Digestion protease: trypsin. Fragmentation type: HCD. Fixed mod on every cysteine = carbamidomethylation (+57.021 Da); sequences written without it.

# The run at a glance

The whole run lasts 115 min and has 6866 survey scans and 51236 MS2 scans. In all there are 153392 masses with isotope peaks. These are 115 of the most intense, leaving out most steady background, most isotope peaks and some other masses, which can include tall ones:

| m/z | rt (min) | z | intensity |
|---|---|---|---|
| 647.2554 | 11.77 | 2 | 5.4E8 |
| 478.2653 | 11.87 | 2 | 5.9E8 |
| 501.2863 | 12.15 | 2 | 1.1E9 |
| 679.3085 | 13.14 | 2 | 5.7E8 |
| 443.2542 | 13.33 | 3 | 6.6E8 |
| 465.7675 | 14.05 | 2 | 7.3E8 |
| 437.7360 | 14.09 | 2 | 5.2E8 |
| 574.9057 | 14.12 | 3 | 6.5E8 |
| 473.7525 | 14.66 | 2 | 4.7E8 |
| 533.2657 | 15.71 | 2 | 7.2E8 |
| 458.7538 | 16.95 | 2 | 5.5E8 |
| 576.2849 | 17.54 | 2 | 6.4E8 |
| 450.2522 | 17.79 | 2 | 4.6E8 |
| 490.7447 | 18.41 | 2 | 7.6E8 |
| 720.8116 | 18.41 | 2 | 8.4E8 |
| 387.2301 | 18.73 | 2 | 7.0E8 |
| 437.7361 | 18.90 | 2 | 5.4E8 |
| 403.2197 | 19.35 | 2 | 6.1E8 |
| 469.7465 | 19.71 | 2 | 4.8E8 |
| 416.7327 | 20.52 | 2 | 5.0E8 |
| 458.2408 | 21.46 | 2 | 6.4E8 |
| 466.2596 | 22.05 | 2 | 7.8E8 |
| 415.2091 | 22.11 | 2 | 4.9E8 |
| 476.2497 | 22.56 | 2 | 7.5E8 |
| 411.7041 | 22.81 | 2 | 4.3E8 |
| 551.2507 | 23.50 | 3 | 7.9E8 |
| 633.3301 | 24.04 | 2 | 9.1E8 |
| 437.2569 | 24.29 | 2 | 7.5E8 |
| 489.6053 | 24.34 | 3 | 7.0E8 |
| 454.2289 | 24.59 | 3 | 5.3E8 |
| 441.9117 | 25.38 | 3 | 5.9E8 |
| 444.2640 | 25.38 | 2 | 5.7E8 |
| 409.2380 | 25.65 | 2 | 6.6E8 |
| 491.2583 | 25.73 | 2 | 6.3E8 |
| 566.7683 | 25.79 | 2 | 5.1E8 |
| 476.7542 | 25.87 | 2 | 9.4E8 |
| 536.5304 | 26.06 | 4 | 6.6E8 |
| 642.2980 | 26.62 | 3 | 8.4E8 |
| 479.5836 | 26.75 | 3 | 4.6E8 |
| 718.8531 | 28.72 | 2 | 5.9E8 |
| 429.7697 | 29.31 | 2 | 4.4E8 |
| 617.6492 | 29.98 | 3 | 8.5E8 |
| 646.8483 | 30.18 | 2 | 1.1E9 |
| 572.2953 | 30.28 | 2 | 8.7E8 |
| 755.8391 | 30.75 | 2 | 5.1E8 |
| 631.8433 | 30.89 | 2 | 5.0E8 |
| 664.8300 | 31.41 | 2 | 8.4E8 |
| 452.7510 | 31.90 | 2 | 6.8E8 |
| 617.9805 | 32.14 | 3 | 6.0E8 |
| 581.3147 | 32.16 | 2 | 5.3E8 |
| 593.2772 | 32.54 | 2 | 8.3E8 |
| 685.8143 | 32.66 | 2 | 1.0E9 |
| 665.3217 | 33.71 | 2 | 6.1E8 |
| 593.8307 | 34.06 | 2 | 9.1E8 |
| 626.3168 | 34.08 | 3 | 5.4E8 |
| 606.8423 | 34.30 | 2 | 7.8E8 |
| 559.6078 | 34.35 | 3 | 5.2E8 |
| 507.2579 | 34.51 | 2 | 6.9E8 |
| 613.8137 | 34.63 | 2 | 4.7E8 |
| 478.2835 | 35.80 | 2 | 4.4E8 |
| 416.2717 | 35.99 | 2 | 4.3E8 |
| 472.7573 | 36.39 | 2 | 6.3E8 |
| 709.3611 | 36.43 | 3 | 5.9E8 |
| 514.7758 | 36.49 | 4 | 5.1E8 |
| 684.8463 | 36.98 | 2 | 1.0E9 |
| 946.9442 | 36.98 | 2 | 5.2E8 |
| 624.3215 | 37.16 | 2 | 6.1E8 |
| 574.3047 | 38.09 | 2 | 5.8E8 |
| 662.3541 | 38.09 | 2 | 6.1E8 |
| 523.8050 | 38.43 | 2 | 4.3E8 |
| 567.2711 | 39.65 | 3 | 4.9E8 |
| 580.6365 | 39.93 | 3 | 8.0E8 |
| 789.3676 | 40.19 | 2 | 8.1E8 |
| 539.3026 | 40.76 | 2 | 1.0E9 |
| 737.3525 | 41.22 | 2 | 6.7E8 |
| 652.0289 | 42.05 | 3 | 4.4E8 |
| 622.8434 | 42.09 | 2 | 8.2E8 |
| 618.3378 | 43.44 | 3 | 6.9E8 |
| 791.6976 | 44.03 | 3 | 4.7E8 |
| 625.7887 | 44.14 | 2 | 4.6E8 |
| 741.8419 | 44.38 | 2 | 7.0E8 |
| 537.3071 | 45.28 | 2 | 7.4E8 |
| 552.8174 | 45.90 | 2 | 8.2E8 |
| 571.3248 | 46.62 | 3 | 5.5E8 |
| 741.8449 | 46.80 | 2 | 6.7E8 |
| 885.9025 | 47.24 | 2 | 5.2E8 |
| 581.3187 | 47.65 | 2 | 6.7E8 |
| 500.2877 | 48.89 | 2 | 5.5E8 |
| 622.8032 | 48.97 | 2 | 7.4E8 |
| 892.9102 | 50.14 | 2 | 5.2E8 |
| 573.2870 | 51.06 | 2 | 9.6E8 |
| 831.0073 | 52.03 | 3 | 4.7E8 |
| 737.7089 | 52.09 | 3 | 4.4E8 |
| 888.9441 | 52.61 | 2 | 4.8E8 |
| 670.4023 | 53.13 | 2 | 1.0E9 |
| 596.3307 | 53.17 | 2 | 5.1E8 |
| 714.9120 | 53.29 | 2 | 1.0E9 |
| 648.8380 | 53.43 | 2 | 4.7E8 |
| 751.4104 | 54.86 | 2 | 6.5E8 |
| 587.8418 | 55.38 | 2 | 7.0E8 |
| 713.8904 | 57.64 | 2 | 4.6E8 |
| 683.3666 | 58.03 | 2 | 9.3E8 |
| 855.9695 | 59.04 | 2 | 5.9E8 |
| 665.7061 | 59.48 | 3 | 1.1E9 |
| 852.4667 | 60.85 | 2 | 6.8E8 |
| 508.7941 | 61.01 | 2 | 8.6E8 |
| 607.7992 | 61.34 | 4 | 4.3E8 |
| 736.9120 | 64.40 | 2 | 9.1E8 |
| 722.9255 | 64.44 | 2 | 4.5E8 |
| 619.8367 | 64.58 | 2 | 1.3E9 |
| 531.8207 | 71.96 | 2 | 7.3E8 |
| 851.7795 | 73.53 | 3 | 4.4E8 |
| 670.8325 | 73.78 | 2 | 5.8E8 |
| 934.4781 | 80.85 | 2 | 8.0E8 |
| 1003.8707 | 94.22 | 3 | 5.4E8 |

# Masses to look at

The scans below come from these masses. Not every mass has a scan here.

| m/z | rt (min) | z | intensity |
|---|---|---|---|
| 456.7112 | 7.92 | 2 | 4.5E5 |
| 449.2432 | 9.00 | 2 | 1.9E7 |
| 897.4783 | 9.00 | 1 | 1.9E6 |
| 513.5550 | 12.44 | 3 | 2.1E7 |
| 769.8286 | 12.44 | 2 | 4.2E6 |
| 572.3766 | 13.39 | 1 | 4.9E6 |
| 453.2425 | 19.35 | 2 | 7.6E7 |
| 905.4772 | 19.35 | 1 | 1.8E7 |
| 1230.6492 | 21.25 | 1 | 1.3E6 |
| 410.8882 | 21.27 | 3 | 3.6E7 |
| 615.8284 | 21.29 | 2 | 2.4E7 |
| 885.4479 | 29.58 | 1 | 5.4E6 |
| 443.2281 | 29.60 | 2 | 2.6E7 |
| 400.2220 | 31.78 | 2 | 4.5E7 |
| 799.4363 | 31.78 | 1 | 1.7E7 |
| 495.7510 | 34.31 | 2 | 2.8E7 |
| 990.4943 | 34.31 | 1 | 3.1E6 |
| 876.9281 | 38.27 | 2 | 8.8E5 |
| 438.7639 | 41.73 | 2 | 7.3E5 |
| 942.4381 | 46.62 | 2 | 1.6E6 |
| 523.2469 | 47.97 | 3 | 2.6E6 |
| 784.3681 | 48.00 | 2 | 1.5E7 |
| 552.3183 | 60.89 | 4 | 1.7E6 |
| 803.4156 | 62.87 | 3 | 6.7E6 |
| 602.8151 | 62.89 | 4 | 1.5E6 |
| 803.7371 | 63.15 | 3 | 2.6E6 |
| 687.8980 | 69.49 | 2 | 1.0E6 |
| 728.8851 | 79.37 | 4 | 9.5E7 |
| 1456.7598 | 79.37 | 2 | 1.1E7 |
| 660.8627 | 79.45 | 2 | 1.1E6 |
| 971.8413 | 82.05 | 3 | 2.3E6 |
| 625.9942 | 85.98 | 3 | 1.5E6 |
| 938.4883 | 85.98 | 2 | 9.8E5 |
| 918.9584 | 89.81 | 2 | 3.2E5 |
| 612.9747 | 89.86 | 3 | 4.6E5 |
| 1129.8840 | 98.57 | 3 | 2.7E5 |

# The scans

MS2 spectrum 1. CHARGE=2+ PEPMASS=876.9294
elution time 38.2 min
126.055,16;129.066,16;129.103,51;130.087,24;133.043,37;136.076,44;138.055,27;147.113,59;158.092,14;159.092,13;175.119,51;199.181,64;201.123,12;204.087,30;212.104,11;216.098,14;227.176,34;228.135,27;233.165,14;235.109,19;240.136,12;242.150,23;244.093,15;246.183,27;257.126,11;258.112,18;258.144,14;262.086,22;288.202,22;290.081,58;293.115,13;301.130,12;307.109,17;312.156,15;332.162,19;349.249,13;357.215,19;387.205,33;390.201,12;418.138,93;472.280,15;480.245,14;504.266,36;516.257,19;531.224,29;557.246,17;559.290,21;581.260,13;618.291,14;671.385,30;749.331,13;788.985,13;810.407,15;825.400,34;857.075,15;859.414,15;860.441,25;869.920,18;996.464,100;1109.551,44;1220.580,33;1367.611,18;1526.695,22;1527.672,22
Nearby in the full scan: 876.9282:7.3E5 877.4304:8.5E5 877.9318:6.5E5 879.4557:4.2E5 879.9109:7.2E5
Assignment: LICEQIGNGTYEEVK
Confidence: 99%
Annotated peaks:
147.113	y1 +K
246.183	y2 +V
504.266	y4 +EE
825.400	y7 +GTY
996.464	y9 +GN
1109.551	y10 +I
1526.695	y13 +CEQ
227.176	b2 +LI
387.205	b3 +C
516.257	b4 +E
129.103	y1-H2O
130.087	y1-NH3
357.215	y3-H2O
1220.580	y11-NH3
199.181	a2
418.138	internal-CEQ
531.224	internal-ICEQ
133.043	immonium C(cam)
136.076	immonium Y

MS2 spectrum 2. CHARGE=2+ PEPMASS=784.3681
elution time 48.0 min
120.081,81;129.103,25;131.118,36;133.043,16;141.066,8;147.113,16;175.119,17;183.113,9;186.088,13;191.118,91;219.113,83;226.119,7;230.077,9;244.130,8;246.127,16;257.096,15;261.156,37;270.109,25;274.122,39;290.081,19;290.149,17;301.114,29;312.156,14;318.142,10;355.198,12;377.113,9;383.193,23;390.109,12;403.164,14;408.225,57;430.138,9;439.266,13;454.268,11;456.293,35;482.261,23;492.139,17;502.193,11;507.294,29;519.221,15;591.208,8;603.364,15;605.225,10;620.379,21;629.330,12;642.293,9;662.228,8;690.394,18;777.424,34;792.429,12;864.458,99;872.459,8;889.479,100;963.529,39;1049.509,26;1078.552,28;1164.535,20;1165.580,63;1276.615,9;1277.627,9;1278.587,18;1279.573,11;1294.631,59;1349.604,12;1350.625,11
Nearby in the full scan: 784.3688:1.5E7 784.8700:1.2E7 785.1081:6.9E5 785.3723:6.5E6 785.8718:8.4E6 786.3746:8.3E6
Assignment: AFANDCPGDLVFNK
Confidence: 99%
Annotated peaks:
147.113	y1 +K
261.156	y2 +N
408.225	y3 +F
507.294	y4 +V
620.379	y5 +L
792.429	y7 +GD
889.479	y8 +P
1049.509	y9 +C
1164.535	y10 +D
1278.587	y11 +N
1349.604	y12 +A
219.113	b2 +AF
290.149	b3 +A
519.221	b5 +ND
129.103	y1-H2O
244.130	y2-NH3
872.459	y8-NH3
502.193	b5-NH3
662.228	b6-NH3
191.118	a2
186.088	internal-AN
230.077	internal-ND
270.109	internal-PGD
301.114	internal-AND
383.193	internal-PGDL
390.109	internal-NDC
430.138	internal-DCPG
482.261	internal-PGDLV
629.330	internal-PGDLVF
120.081	immonium F
133.043	immonium C(cam)
Another precursor seems to contribute: LCESDVSSSFPALR (2+), giving y1 175.119, b2 274.122, b3 403.164, y4 456.293, y5 603.364, b5 605.225, y6 690.394, y7 777.424, y8 864.458, y9 963.529, y10 1078.552, y11 1165.580, y12 1294.631

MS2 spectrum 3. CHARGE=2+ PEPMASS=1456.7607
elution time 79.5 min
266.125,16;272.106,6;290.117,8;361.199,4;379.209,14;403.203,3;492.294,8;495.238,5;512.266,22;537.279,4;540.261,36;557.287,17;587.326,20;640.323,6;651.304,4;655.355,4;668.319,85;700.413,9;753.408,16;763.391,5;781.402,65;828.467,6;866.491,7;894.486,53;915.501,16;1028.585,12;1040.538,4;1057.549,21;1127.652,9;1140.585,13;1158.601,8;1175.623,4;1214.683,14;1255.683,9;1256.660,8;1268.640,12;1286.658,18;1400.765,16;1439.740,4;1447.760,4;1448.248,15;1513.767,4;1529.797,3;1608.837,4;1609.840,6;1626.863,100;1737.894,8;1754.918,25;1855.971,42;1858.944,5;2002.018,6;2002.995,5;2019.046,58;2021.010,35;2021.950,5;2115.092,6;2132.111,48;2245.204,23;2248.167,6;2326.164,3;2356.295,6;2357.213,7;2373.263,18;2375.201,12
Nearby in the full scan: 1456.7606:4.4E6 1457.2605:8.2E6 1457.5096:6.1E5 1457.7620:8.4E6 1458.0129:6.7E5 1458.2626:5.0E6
Assignment: MSALHQIIYTQPEWSVLSQIGNQLR
Confidence: 99%
Annotated peaks:
587.326	y5
700.413	y6 +I
828.467	y7 +Q
915.501	y8 +S
1028.585	y9 +L
1127.652	y10 +V
1214.683	y11 +S
1400.765	y12 +W
1529.797	y13 +E
1626.863	y14 +P
1754.918	y15 +Q
1855.971	y16 +T
2019.046	y17 +Y
2132.111	y18 +I
2245.204	y19 +I
2373.263	y20 +Q
290.117	b3 +MSA
403.203	b4 +L
540.261	b5 +H
668.319	b6 +Q
781.402	b7 +I
894.486	b8 +I
1057.549	b9 +Y
1158.601	b10 +T
1286.658	b11 +Q
1608.837	y14-H2O
1609.840	y14-NH3
1737.894	y15-NH3
2002.018	y17-NH3
2115.092	y18-NH3
272.106	b3-H2O
763.391	b7-H2O
1140.585	b10-H2O
1268.640	b11-H2O
512.266	a5
640.323	a6
753.408	a7
866.491	a8
1447.760	prec-H2O^2
1448.248	prec-NH3^2
266.125	internal-HQ
379.209	internal-LHQ
492.294	internal-LHQI

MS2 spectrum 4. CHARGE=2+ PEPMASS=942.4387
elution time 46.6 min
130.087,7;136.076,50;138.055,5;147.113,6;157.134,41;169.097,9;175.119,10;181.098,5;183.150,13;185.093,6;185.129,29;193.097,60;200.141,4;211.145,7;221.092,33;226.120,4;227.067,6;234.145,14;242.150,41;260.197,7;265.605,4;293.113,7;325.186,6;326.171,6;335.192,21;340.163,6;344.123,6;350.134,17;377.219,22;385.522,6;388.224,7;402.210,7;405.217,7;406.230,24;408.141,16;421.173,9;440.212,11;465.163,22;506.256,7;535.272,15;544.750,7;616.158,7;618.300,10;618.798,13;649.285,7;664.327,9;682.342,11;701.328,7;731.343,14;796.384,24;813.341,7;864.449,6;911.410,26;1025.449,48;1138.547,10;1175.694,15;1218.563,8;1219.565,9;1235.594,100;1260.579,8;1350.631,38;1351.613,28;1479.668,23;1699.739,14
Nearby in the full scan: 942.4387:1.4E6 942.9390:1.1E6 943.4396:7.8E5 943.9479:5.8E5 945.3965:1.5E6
Assignment: AIGYEDPINDNFEATSK
Confidence: 99%
Annotated peaks:
147.113	y1 +K
234.145	y2 +S
335.192	y3 +T
406.230	y4 +A
535.272	y5 +E
682.342	y6 +F
796.384	y7 +N
911.410	y8 +D
1025.449	y9 +N
1138.547	y10 +I
1235.594	y11 +P
618.300	y11^2
1350.631	y12 +D
1479.668	y13 +E
1699.739	y15 +GY
185.129	b2 +AI
242.150	b3 +G
405.217	b4 +Y
649.285	b6 +ED
130.087	y1-NH3
388.224	y4-H2O
664.327	y6-H2O
1218.563	y11-NH3
157.134	a2
377.219	a4
183.150	internal-PI-CO
193.097	internal-GY-CO
211.145	internal-PI
221.092	internal-GY
293.113	internal-YE
325.186	internal-PIN
326.171	internal-DPI
344.123	internal-NDN
350.134	internal-GYE
408.141	internal-YED
440.212	internal-DPIN
465.163	internal-GYED
701.328	internal-PINDNF
136.076	immonium Y
618.798	y11^2+i
1219.565	y11-NH3+i

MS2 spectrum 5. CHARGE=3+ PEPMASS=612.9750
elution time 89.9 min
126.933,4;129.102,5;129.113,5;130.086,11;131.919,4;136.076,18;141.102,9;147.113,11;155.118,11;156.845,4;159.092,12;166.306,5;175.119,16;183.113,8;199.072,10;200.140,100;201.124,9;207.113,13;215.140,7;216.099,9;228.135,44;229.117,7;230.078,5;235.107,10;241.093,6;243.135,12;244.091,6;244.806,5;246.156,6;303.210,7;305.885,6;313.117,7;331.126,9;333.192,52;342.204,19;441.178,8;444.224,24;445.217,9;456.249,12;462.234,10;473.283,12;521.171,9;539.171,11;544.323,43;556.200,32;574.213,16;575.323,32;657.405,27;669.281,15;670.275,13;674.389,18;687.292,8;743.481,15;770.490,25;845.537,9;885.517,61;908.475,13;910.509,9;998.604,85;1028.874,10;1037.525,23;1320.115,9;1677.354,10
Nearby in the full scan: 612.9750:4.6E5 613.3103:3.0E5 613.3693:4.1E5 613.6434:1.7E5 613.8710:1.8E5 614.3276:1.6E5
Assignment: ENTNDLIESFVLEWK
Confidence: 99%
Annotated peaks:
147.113	y1 +K
333.192	y2 +W
462.234	y3 +E
575.323	y4 +L
674.389	y5 +V
908.475	y7 +SF
1037.525	y8 +E
244.091	b2 +EN
574.213	b5 +TND
687.292	b6 +L
129.102	y1-H2O
130.086	y1-NH3
444.224	y3-H2O
445.217	y3-NH3
441.178	b4-H2O
556.200	b5-H2O
669.281	b6-H2O
670.275	b6-NH3
216.099	a2
313.117	internal-TND-H2O
331.126	internal-TND
342.204	internal-DLI
159.092	immonium W

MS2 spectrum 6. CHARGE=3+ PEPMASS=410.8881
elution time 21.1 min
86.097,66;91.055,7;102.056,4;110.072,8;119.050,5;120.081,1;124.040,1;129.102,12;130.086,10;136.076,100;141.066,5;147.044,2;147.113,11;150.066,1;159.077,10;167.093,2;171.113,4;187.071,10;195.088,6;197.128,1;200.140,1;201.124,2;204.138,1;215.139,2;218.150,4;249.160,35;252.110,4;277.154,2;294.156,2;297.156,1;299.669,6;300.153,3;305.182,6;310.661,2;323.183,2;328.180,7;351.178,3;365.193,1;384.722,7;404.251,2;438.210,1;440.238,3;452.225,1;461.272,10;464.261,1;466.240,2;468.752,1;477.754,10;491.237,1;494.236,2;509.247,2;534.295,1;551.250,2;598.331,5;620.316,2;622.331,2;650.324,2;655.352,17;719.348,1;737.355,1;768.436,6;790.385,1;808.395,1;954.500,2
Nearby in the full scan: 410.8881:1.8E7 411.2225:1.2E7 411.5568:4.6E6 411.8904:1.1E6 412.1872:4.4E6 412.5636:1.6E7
Assignment: YIGEIGHGVSAK
Confidence: 99%
Annotated peaks:
147.113	y1 +K
218.150	y2 +A
305.182	y3 +S
404.251	y4 +V
461.272	y5 +G
598.331	y6 +H
299.669	y6^2
655.352	y7 +G
328.180	y7^2
768.436	y8 +I
384.722	y8^2
954.500	y10 +GE
477.754	y10^2
534.295	y11^2 +I
277.154	b2 +YI
129.102	y1-H2O
130.086	y1-NH3
200.140	y2-H2O
201.124	y2-NH3
440.238	y9-H2O^2
468.752	y10-H2O^2
249.160	a2
141.066	internal-SA-H2O
159.077	internal-SA
167.093	internal-GH-CO
171.113	internal-IG
187.071	internal-GE
195.088	internal-GH
252.110	internal-GHG
294.156	internal-HGV
300.153	internal-IGE
351.178	internal-GHGV
365.193	internal-IGHG
86.097	immonium L/I
102.056	immonium E
110.072	immonium H
136.076	immonium Y

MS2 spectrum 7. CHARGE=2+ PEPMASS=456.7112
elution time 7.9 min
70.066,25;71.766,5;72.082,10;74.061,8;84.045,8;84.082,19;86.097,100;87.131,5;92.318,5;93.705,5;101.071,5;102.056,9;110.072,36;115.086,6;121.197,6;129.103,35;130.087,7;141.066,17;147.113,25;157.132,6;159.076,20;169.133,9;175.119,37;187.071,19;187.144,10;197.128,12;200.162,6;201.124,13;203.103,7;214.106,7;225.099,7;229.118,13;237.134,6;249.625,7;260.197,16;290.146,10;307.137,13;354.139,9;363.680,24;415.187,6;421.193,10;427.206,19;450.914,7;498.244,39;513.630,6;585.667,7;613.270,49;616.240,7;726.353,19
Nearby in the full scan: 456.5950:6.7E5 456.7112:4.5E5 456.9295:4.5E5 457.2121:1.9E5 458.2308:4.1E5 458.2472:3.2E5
Assignment: ADLDAHDR
Confidence: 99%
Annotated peaks:
175.119	y1 +R
290.146	y2 +D
427.206	y3 +H
498.244	y4 +A
249.625	y4^2
613.270	y5 +D
307.137	y5^2
726.353	y6 +L
363.680	y6^2
421.193	y7^2 +D
187.071	b2 +AD
415.187	b4 +LD
159.076	a2
201.124	internal-DL-CO
229.118	internal-DL
86.097	immonium L/I
110.072	immonium H

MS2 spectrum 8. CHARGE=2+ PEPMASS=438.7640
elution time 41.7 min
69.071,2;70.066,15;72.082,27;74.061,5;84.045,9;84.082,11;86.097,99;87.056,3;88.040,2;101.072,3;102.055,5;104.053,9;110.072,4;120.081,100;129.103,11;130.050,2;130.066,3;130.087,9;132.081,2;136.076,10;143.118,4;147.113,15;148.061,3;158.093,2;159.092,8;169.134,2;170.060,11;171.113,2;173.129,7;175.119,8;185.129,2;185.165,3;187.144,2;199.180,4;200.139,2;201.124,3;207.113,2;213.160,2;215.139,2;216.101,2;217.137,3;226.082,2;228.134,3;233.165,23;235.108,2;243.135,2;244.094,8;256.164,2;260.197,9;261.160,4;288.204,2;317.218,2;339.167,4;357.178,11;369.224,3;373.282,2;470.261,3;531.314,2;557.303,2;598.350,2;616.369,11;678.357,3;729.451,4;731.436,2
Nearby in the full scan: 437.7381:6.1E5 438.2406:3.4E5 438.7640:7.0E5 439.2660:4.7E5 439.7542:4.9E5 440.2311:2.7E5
Assignment: FIENLIK
Confidence: 20%
Competing matches: FLENLIK (confidence 20%); FLENILK (confidence 20%); FLNELIK (confidence 10%)
Annotated peaks for the first candidate:
147.113	y1 +K
260.197	y2 +I
373.282	y3 +L
616.369	y5 +EN
729.451	y6 +I
261.160	b2 +FI
129.103	y1-H2O
130.087	y1-NH3
233.165	a2
200.139	internal-NL-CO
215.139	internal-IE-CO
226.082	internal-EN-H2O
228.134	internal-NL
243.135	internal-IE
244.094	internal-EN
339.167	internal-IEN-H2O
357.178	internal-IEN
470.261	internal-IENL
84.045	immonium E-H2O
84.082	immonium K-NH3
86.097	immonium L/I
87.056	immonium N
102.055	immonium E
120.081	immonium F

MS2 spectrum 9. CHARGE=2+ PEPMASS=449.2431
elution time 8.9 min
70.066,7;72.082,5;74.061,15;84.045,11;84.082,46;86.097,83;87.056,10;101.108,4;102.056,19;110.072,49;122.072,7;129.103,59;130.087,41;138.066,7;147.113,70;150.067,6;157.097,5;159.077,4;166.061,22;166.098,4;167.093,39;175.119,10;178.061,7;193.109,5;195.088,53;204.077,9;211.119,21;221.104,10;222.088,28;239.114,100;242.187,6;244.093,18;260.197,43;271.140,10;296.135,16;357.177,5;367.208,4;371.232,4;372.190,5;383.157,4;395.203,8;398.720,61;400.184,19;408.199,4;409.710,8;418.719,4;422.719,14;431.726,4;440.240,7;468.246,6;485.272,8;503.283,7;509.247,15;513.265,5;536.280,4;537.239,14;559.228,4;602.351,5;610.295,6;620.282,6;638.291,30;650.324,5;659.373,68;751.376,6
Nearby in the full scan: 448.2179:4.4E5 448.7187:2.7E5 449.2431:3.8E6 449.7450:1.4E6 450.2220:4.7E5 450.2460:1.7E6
Assignment: THGVNELK
Confidence: 99%
Annotated peaks:
147.113	y1 +K
260.197	y2 +L
503.283	y4 +NE
602.351	y5 +V
659.373	y6 +G
398.720	y7^2 +H
239.114	b2 +TH
296.135	b3 +G
395.203	b4 +V
509.247	b5 +N
638.291	b6 +E
751.376	b7 +L
129.103	y1-H2O
130.087	y1-NH3
242.187	y2-H2O
371.232	y3-H2O
485.272	y4-H2O
221.104	b2-H2O
620.282	b6-H2O
74.061	a1
211.119	a2
367.208	a4
610.295	a6
440.240	prec-H2O^2
157.097	internal-GV
167.093	internal-HG-CO
195.088	internal-HG
244.093	internal-NE
271.140	internal-GVN
357.177	internal-NEL
400.184	internal-GVNE
408.199	internal-HGVN
72.082	immonium V
84.045	immonium E-H2O
84.082	immonium K-NH3
86.097	immonium L/I
87.056	immonium N
101.108	immonium K
102.056	immonium E
110.072	immonium H

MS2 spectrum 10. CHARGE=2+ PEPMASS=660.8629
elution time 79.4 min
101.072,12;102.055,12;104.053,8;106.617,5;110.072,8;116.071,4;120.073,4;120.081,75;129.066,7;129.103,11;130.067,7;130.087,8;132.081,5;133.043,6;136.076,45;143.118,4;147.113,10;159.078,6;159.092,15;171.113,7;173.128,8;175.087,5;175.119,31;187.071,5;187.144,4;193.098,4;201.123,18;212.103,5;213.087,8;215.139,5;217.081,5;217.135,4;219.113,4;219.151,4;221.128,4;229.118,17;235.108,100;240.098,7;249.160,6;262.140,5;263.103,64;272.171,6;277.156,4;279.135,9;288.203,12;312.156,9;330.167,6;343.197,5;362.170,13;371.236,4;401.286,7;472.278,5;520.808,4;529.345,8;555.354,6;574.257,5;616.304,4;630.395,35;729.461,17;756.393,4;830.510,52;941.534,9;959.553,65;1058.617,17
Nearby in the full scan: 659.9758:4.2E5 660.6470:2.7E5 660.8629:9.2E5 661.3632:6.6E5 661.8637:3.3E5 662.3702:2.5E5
Assignment: DFVETVTQLIR
Confidence: 99%
Annotated peaks:
175.119	y1 +R
288.203	y2 +I
401.286	y3 +L
529.345	y4 +Q
630.395	y5 +T
729.461	y6 +V
830.510	y7 +T
959.553	y8 +E
1058.617	y9 +V
263.103	b2 +DF
362.170	b3 +V
941.534	y8-H2O
520.808	y9-H2O^2
574.257	b5-H2O
235.108	a2
173.128	internal-TV-CO
201.123	internal-TV
229.118	internal-VE
312.156	internal-VET-H2O
330.167	internal-VET
343.197	internal-TQL
101.072	immonium Q
102.055	immonium E
120.081	immonium F

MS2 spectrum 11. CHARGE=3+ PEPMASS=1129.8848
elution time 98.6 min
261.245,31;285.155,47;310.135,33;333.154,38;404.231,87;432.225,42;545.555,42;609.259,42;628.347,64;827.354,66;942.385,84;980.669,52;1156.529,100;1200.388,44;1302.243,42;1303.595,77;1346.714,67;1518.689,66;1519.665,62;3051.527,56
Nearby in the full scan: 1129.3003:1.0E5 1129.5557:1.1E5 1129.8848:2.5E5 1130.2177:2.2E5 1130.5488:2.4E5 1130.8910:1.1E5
Assignment: FAGGVPVPVVMNLAEGATSASQFTIDFADMESK as its M+1 isotope
Confidence: 85%
Annotated peaks:
609.259	y5
827.354	y7 +FA
942.385	y8 +D
1156.529	y10 +TI
1303.595	y11 +F
1518.689	y13 +SQ
333.154	b4
432.225	b5 +V
628.347	b7 +PV
404.231	a5
285.155	internal-AGGV

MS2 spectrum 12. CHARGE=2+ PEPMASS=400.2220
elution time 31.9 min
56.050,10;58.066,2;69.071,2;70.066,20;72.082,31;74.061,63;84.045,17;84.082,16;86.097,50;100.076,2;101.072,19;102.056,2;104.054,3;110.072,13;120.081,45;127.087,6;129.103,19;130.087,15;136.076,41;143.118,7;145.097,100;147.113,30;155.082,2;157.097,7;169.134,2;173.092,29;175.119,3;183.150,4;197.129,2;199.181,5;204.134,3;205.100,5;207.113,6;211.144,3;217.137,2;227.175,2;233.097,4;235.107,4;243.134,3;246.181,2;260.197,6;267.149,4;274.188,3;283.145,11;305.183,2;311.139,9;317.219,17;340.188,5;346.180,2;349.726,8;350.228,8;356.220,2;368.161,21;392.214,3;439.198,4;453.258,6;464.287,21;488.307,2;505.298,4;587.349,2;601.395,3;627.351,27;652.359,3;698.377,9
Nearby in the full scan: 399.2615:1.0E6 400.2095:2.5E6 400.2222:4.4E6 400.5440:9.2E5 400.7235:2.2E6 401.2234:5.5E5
Assignment: TAYFGIK
Confidence: 99%
Annotated peaks:
147.113	y1 +K
260.197	y2 +I
317.219	y3 +G
464.287	y4 +F
627.351	y5 +Y
173.092	b2 +TA
129.103	y1-H2O
130.087	y1-NH3
155.082	b2-H2O
74.061	a1
145.097	a2
207.113	internal-AY-CO
235.107	internal-AY
283.145	internal-YF-CO
311.139	internal-YF
368.161	internal-YFG
439.198	internal-AYFG
84.082	immonium K-NH3
86.097	immonium L/I
120.081	immonium F
136.076	immonium Y

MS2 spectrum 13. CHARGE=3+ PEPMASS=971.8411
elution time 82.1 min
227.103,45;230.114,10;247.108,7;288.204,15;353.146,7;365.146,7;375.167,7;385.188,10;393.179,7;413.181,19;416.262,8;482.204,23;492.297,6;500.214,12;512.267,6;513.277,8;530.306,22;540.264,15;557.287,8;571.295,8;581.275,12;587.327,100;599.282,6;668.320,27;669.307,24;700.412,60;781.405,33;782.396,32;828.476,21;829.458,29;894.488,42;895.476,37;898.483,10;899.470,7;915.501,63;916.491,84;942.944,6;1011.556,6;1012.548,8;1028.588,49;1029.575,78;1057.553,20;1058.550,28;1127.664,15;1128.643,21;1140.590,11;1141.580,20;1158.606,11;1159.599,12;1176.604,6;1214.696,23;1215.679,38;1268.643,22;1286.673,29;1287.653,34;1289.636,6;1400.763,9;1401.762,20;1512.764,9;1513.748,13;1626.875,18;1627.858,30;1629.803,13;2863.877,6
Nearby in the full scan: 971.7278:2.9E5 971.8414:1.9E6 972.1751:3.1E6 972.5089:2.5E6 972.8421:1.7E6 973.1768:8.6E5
Relative to scan 3, the neutral mass is about 0.99 Da heavier. Recurring here: scan 3's b6, b7, b8, b9, b10, b11, y5 and y6. Moved by the same mass: that scan's y7 to 829.458, y8 to 916.491, y9 to 1029.575, y10 to 1128.643, y11 to 1215.679.
Assignment: MSALHQIIYTQPEWSVLSQ(deam)IGNQLR
Confidence: 95%
Annotated peaks:
288.204	y2 +LR
416.262	y3 +Q
530.306	y4 +N
587.327	y5 +G
700.412	y6 +I
829.458	y7 +Q(deam)
916.491	y8 +S
1029.575	y9 +L
1128.643	y10 +V
1215.679	y11 +S
1401.762	y12 +W
1627.858	y14 +PE
540.264	b5
668.320	b6 +Q
781.405	b7 +I
894.488	b8 +I
1057.553	b9 +Y
1158.606	b10 +T
1286.673	b11 +Q
1512.764	b13 +PE
513.277	y4-NH3
898.483	y8-H2O
899.470	y8-NH3
1011.556	y9-H2O
1012.548	y9-NH3
1513.748	y13-NH3
1058.550	y18-NH3^2
385.188	b4-H2O
1140.590	b10-H2O
1141.580	b10-NH3
571.295	b10-NH3^2
1268.643	b11-H2O
512.267	a5
227.103	internal-PE
230.114	internal-TQ
375.167	internal-YTQ-H2O
393.179	internal-YTQ
492.297	internal-LHQI
500.214	internal-PEWS
599.282	internal-PEWSV

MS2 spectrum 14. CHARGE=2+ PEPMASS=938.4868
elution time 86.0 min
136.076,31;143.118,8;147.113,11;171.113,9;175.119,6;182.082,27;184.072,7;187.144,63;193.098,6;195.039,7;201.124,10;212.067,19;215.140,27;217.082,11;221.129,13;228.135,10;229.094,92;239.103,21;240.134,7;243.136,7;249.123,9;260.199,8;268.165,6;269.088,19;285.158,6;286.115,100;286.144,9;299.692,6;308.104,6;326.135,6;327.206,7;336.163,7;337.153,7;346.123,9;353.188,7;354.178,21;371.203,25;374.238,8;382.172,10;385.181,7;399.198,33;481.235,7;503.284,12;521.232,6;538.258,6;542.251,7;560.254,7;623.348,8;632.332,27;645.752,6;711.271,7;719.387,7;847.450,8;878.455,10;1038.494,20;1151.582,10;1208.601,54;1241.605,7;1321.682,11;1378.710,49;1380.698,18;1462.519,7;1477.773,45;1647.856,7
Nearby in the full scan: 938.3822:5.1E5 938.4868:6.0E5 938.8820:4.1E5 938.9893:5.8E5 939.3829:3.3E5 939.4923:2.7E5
Assignment: NNGIVGLGLCFVEENLK
Confidence: 99%
Annotated peaks:
147.113	y1 +K
260.199	y2 +L
374.238	y3 +N
503.284	y4 +E
632.332	y5 +E
878.455	y7 +FV
1038.494	y8 +C
1151.582	y9 +L
1208.601	y10 +G
1321.682	y11 +L
1378.710	y12 +G
1477.773	y13 +V
229.094	b2 +NN
286.115	b3 +G
399.198	b4 +I
212.067	b2-NH3
269.088	b3-NH3
382.172	b4-NH3
481.235	b5-NH3
538.258	b6-NH3
371.203	a4
143.118	internal-GI-CO
171.113	internal-GI
228.135	internal-NL
285.158	internal-NGI
308.104	internal-CF
327.206	internal-GIVG

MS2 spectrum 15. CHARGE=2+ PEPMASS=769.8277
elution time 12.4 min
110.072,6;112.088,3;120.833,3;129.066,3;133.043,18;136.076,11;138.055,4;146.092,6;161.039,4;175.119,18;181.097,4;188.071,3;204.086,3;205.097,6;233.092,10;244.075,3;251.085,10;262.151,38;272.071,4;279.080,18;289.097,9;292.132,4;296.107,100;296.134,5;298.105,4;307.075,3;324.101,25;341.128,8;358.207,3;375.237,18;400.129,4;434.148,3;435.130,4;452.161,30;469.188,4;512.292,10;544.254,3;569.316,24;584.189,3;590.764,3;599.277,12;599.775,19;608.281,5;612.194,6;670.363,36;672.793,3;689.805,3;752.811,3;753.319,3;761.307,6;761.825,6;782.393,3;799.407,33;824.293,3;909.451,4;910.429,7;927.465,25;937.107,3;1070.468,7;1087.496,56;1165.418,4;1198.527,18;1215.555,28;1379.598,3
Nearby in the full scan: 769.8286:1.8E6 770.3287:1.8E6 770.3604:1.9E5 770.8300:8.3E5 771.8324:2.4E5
Assignment: CYQCQETGHISR
Confidence: 99%
Annotated peaks:
175.119	y1 +R
262.151	y2 +S
375.237	y3 +I
512.292	y4 +H
569.316	y5 +G
670.363	y6 +T
799.407	y7 +E
927.465	y8 +Q
1087.496	y9 +C
544.254	y9^2
1215.555	y10 +Q
608.281	y10^2
324.101	b2 +CY
452.161	b3 +Q
612.194	b4 +C
358.207	y3-NH3
909.451	y8-H2O
1070.468	y9-NH3
1198.527	y10-NH3
599.277	y10-H2O^2
434.148	b3-H2O
435.130	b3-NH3
133.043	a1
296.107	a2
289.097	internal-QC
292.132	internal-YQ
296.134	internal-TGH
110.072	immonium H
112.088	immonium R-NH3
136.076	immonium Y

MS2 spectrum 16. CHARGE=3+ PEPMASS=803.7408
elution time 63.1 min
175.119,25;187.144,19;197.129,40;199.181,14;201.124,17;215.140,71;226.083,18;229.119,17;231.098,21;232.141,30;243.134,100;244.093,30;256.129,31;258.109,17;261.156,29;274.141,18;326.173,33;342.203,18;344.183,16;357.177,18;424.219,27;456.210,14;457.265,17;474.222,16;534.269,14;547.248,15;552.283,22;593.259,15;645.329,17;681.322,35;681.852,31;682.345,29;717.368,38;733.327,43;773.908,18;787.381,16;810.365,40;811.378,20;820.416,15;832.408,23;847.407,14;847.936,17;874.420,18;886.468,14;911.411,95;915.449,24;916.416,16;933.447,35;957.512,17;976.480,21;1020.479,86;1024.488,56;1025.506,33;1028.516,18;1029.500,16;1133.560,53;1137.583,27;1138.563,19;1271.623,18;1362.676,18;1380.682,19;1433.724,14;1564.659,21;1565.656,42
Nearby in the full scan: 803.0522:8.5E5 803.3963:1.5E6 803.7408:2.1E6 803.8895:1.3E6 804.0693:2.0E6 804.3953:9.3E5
Assignment: LTELEEFIAGPNHAQIGQIGDR as its M+1 isotope
Confidence: 35%
Annotated peaks:
175.119	y1 +R
645.329	y6
886.468	y8 +QI
957.512	y9 +A
1362.676	y13
681.852	y13^2
1433.724	y14 +A
717.368	y14^2
773.908	y15^2 +I
976.480	y18^2 +EEF
215.140	b2 +LT
344.183	b3 +E
457.265	b4 +L
197.129	b2-H2O
326.173	b3-H2O
1028.516	b9-H2O
187.144	a2
Another precursor seems to contribute: LEITSNEQLNELLTEEQYNK (3+), giving b2 243.134, y2 261.156, y3 424.219, y5 681.322, b7 787.381, y6 810.365, y7 911.411, y8 1024.488, y9 1137.583

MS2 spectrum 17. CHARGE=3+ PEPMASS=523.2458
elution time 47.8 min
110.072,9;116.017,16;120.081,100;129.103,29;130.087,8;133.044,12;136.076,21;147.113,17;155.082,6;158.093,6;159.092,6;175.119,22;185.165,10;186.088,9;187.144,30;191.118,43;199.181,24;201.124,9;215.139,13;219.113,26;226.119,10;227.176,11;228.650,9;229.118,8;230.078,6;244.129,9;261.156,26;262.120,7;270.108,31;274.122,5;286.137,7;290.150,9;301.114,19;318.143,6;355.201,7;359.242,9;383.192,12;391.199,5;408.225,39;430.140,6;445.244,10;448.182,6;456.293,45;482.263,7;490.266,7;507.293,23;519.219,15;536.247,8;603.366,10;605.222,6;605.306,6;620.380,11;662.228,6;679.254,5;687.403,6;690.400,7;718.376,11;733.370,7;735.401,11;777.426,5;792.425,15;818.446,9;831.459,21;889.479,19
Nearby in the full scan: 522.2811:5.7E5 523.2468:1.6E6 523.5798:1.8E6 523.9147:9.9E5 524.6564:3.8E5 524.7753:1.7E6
The same neutral mass as scan 2, at another charge and at about the same time. The peaks in common include scan 2's b5, y1, y2, y3, y4, y5, y7 and y8.
Assignment: AFANDCPGDLVFNK
Confidence: 99%
Annotated peaks:
147.113	y1 +K
261.156	y2 +N
408.225	y3 +F
507.293	y4 +V
620.380	y5 +L
735.401	y6 +D
792.425	y7 +G
889.479	y8 +P
445.244	y8^2
219.113	b2 +AF
290.150	b3 +A
519.219	b5 +ND
679.254	b6 +C
129.103	y1-H2O
130.087	y1-NH3
244.129	y2-NH3
391.199	y3-NH3
490.266	y4-NH3
718.376	y6-NH3
662.228	b6-NH3
191.118	a2
155.082	internal-PG
158.093	internal-AN-CO
186.088	internal-AN
201.124	internal-DL-CO
229.118	internal-DL
230.078	internal-ND
262.120	internal-FN
270.108	internal-PGD
301.114	internal-AND
383.192	internal-PGDL
430.140	internal-DCPG
448.182	internal-FAND
482.263	internal-PGDLV
120.081	immonium F
133.044	immonium C(cam)
Another precursor seems to contribute: LCESDVSSSFPALR (3+), giving y1 175.119, b2 274.122, y3 359.242, y4 456.293, y5 603.366, b5 605.222, y7 777.426

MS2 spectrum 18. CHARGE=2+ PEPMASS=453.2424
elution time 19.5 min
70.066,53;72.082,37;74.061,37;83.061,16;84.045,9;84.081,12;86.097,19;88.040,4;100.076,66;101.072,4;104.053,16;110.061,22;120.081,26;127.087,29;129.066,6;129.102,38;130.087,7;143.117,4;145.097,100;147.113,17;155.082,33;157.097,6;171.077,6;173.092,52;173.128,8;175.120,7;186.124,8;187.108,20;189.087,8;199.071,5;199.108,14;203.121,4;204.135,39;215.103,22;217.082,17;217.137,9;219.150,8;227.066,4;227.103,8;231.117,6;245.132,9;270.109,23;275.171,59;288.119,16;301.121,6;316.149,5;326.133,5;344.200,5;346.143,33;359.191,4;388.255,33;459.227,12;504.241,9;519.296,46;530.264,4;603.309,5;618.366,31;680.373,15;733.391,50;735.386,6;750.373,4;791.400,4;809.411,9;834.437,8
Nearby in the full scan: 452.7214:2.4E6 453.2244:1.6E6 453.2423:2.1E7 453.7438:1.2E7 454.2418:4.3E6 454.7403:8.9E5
Assignment: ATDVMLAGK
Confidence: 90%
Competing matches: ATDVMIAGK (confidence 5%)
The I/L forms fit the peaks equally well.
Annotated peaks for the first candidate:
147.113	y1 +K
204.135	y2 +G
275.171	y3 +A
388.255	y4 +L
519.296	y5 +M
618.366	y6 +V
733.391	y7 +D
834.437	y8 +T
173.092	b2 +AT
288.119	b3 +D
129.102	y1-H2O
130.087	y1-NH3
186.124	y2-H2O
187.108	y2-NH3
155.082	b2-H2O
270.109	b3-H2O
145.097	a2
101.072	internal-AG-CO
129.066	internal-AG
189.087	internal-TD-CO
199.071	internal-TD-H2O
203.121	internal-VM-CO
215.103	internal-DV
217.082	internal-TD
217.137	internal-ML-CO
231.117	internal-VM
245.132	internal-ML
316.149	internal-TDV
344.200	internal-VML
346.143	internal-DVM
459.227	internal-DVML
72.082	immonium V
74.061	immonium T
84.081	immonium K-NH3
86.097	immonium L/I
88.040	immonium D
104.053	immonium M

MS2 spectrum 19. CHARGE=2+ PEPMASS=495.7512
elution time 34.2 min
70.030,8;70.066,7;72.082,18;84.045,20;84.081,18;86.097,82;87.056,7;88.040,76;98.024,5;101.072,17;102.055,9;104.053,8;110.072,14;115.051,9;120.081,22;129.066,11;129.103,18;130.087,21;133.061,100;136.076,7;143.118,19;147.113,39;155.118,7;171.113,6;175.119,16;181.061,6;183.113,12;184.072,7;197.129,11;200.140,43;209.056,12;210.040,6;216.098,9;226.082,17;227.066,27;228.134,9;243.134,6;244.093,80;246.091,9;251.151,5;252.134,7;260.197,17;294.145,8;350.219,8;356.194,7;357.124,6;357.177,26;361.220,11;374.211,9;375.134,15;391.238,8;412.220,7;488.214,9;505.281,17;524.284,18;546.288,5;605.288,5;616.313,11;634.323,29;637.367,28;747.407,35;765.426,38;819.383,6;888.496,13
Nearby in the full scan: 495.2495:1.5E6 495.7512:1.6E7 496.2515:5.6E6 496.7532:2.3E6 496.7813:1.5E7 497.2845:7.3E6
Assignment: DQIENMIK
Confidence: 99%
Annotated peaks:
147.113	y1 +K
260.197	y2 +I
391.238	y3 +M
505.281	y4 +N
634.323	y5 +E
747.407	y6 +I
374.211	y6^2
244.093	b2 +DQ
357.177	b3 +I
129.103	y1-H2O
130.087	y1-NH3
616.313	y5-H2O
226.082	b2-H2O
227.066	b2-NH3
88.040	a1
216.098	a2
243.134	internal-IE
246.091	internal-NM
357.124	internal-ENM-H2O
375.134	internal-ENM
488.214	internal-IENM
84.045	immonium E-H2O
84.081	immonium K-NH3
86.097	immonium L/I
87.056	immonium N
101.072	immonium Q
102.055	immonium E
104.053	immonium M

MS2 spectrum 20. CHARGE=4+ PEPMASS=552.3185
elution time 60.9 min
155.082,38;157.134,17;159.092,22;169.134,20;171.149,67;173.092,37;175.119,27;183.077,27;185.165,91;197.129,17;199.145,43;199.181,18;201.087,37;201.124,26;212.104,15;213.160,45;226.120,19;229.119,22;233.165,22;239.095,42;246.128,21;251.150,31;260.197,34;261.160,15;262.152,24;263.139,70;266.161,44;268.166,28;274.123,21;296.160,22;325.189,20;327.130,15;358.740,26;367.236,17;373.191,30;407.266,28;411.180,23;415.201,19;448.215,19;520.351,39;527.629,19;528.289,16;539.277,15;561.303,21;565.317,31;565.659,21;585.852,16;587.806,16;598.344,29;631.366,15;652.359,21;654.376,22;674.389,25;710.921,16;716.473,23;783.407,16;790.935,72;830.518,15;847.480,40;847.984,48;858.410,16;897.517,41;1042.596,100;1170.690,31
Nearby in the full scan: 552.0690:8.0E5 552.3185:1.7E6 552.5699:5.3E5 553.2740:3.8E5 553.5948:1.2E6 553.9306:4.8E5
Assignment: EAIVVLCIHKPDNPVLFLK as its M+1 isotope
Confidence: 99%
Annotated peaks:
260.197	y2 +LK
407.266	y3 +F
520.351	y4 +L
716.473	y6 +PV
358.740	y6^2
830.518	y7 +N
1042.596	y9 +PD
1170.690	y10 +K
585.852	y10^2
654.376	y11^2 +H
710.921	y12^2 +I
790.935	y13^2 +C
527.629	y13^3
847.480	y14^2 +L
565.317	y14^3
598.344	y15^3 +V
631.366	y16^3 +V
201.087	b2 +EA
183.077	b2-H2O
296.160	b3-H2O
173.092	a2
327.130	internal-PDN
373.191	internal-VLC
411.180	internal-CIH
539.277	internal-CIHK
847.984	y14^2+i

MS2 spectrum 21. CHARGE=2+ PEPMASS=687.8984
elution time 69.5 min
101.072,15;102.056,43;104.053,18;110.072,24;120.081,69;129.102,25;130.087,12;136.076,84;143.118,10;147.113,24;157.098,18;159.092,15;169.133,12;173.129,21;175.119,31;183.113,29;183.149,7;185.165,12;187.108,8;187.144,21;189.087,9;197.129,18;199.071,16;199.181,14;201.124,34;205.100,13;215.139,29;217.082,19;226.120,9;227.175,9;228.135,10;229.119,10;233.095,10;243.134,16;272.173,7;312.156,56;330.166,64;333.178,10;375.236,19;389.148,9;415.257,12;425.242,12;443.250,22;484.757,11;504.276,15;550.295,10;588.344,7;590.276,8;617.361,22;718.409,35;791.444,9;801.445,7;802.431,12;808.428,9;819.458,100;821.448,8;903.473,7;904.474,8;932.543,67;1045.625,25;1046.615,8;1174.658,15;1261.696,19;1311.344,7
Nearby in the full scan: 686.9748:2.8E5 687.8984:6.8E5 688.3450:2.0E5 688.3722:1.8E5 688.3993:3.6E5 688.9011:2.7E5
Assignment: ISELLTTIESLR
Confidence: 99%
Annotated peaks:
175.119	y1 +R
375.236	y3 +SL
504.276	y4 +E
617.361	y5 +I
718.409	y6 +T
819.458	y7 +T
932.543	y8 +L
1045.625	y9 +L
1174.658	y10 +E
1261.696	y11 +S
201.124	b2 +IS
330.166	b3 +E
443.250	b4 +L
801.445	y7-H2O
802.431	y7-NH3
183.113	b2-H2O
312.156	b3-H2O
425.242	b4-H2O
173.129	a2
415.257	a4
187.144	internal-LT-CO
189.087	internal-SE-CO
197.129	internal-LT-H2O
199.071	internal-SE-H2O
199.181	internal-LL-CO
215.139	internal-LT
217.082	internal-SE
227.175	internal-LL
243.134	internal-EL
102.056	immonium E

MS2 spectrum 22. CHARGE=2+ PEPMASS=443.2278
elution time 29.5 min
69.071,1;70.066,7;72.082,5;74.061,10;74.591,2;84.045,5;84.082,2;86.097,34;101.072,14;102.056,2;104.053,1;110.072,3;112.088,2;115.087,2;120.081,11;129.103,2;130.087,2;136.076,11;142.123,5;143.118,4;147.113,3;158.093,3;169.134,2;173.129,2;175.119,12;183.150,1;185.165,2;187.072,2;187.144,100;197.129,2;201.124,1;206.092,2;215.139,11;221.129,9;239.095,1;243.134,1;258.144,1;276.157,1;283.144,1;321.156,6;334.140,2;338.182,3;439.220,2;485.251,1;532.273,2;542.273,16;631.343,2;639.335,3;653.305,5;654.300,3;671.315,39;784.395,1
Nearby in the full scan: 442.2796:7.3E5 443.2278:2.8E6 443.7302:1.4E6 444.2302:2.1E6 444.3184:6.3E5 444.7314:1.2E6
Assignment: TIEGFYR
Confidence: 99%
Annotated peaks:
175.119	y1 +R
338.182	y2 +Y
485.251	y3 +F
542.273	y4 +G
671.315	y5 +E
784.395	y6 +I
215.139	b2 +TI
158.093	y1-NH3
321.156	y2-NH3
653.305	y5-H2O
197.129	b2-H2O
74.061	a1
187.144	a2
187.072	internal-EG
243.134	internal-IE
334.140	internal-EGF
84.045	immonium E-H2O
86.097	immonium L/I
102.056	immonium E
112.088	immonium R-NH3
120.081	immonium F
136.076	immonium Y

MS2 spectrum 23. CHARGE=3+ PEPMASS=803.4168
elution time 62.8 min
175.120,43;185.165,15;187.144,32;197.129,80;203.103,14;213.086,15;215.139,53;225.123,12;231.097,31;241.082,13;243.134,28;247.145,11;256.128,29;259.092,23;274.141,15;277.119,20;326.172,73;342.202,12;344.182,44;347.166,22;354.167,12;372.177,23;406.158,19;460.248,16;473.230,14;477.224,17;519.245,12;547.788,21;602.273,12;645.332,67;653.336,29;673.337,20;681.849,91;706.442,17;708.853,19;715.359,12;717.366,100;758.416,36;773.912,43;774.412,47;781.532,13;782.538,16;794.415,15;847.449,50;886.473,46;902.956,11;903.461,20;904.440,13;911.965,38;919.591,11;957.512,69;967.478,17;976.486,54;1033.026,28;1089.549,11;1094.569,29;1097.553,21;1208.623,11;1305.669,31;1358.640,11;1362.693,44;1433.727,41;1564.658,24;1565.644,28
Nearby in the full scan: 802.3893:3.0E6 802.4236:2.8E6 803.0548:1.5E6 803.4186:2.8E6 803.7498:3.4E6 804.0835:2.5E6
Assignment: LTELEEFIAGPNHAQIGQIGDR
Confidence: 99%
Annotated peaks:
175.120	y1 +R
347.166	y3 +GD
460.248	y4 +I
645.332	y6 +GQ
758.416	y7 +I
886.473	y8 +Q
957.512	y9 +A
1094.569	y10 +H
547.788	y10^2
1208.623	y11 +N
1305.669	y12 +P
653.336	y12^2
1362.693	y13 +G
681.849	y13^2
1433.727	y14 +A
717.366	y14^2
773.912	y15^2 +I
847.449	y16^2 +F
911.965	y17^2 +E
976.486	y18^2 +E
1033.026	y19^2 +L
1097.553	y20^2 +E
215.139	b2 +LT
344.182	b3 +E
715.359	b6 +LEE
673.337	y13-NH3^2
708.853	y14-NH3^2
902.956	y17-H2O^2
903.461	y17-NH3^2
967.478	y18-H2O^2
197.129	b2-H2O
326.172	b3-H2O
187.144	a2
203.103	internal-TE-CO
213.086	internal-TE-H2O
225.123	internal-EL-H2O
231.097	internal-TE
241.082	internal-EE-H2O
243.134	internal-EL
259.092	internal-EE
277.119	internal-EF
354.167	internal-ELE-H2O
372.177	internal-ELE
519.245	internal-LEEF
774.412	y15^2+i

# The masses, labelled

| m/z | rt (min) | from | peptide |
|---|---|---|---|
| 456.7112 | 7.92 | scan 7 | ADLDAHDR |
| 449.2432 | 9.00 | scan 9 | THGVNELK |
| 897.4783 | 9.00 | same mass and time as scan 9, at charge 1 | THGVNELK |
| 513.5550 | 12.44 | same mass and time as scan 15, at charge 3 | CYQCQETGHISR |
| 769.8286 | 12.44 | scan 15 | CYQCQETGHISR |
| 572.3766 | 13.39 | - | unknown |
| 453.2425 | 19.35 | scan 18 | ATDVMLAGK |
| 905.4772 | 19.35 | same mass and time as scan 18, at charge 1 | ATDVMLAGK |
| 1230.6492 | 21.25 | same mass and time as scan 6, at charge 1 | YIGEIGHGVSAK |
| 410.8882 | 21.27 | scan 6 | YIGEIGHGVSAK |
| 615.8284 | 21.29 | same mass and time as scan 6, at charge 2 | YIGEIGHGVSAK |
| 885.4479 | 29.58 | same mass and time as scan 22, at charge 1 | TIEGFYR |
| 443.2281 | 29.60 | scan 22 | TIEGFYR |
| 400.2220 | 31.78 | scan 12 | TAYFGIK |
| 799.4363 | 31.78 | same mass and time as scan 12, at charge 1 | TAYFGIK |
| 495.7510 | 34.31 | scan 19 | DQIENMIK |
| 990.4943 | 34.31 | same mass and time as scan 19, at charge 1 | DQIENMIK |
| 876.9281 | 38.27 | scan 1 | LICEQIGNGTYEEVK |
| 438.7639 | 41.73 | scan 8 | FIENLIK (only a guess) |
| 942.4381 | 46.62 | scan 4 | AIGYEDPINDNFEATSK |
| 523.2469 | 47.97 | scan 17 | AFANDCPGDLVFNK |
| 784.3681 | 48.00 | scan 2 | AFANDCPGDLVFNK |
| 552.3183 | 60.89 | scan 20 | EAIVVLCIHKPDNPVLFLK as its M+1 isotope |
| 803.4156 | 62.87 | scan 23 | LTELEEFIAGPNHAQIGQIGDR |
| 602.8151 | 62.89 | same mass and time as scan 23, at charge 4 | LTELEEFIAGPNHAQIGQIGDR |
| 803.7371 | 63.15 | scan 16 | LTELEEFIAGPNHAQIGQIGDR as its M+1 isotope (only a guess) |
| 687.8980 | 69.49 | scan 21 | ISELLTTIESLR |
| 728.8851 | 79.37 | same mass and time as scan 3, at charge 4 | MSALHQIIYTQPEWSVLSQIGNQLR |
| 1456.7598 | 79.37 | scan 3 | MSALHQIIYTQPEWSVLSQIGNQLR |
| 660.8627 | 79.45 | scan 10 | DFVETVTQLIR |
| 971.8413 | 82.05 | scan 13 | MSALHQIIYTQPEWSVLSQ(deam)IGNQLR |
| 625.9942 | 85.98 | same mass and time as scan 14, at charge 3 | NNGIVGLGLCFVEENLK |
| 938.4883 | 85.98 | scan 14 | NNGIVGLGLCFVEENLK |
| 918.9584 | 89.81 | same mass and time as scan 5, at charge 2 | ENTNDLIESFVLEWK |
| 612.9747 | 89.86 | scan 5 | ENTNDLIESFVLEWK |
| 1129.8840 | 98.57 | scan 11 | FAGGVPVPVVMNLAEGATSASQFTIDFADMESK as its M+1 isotope |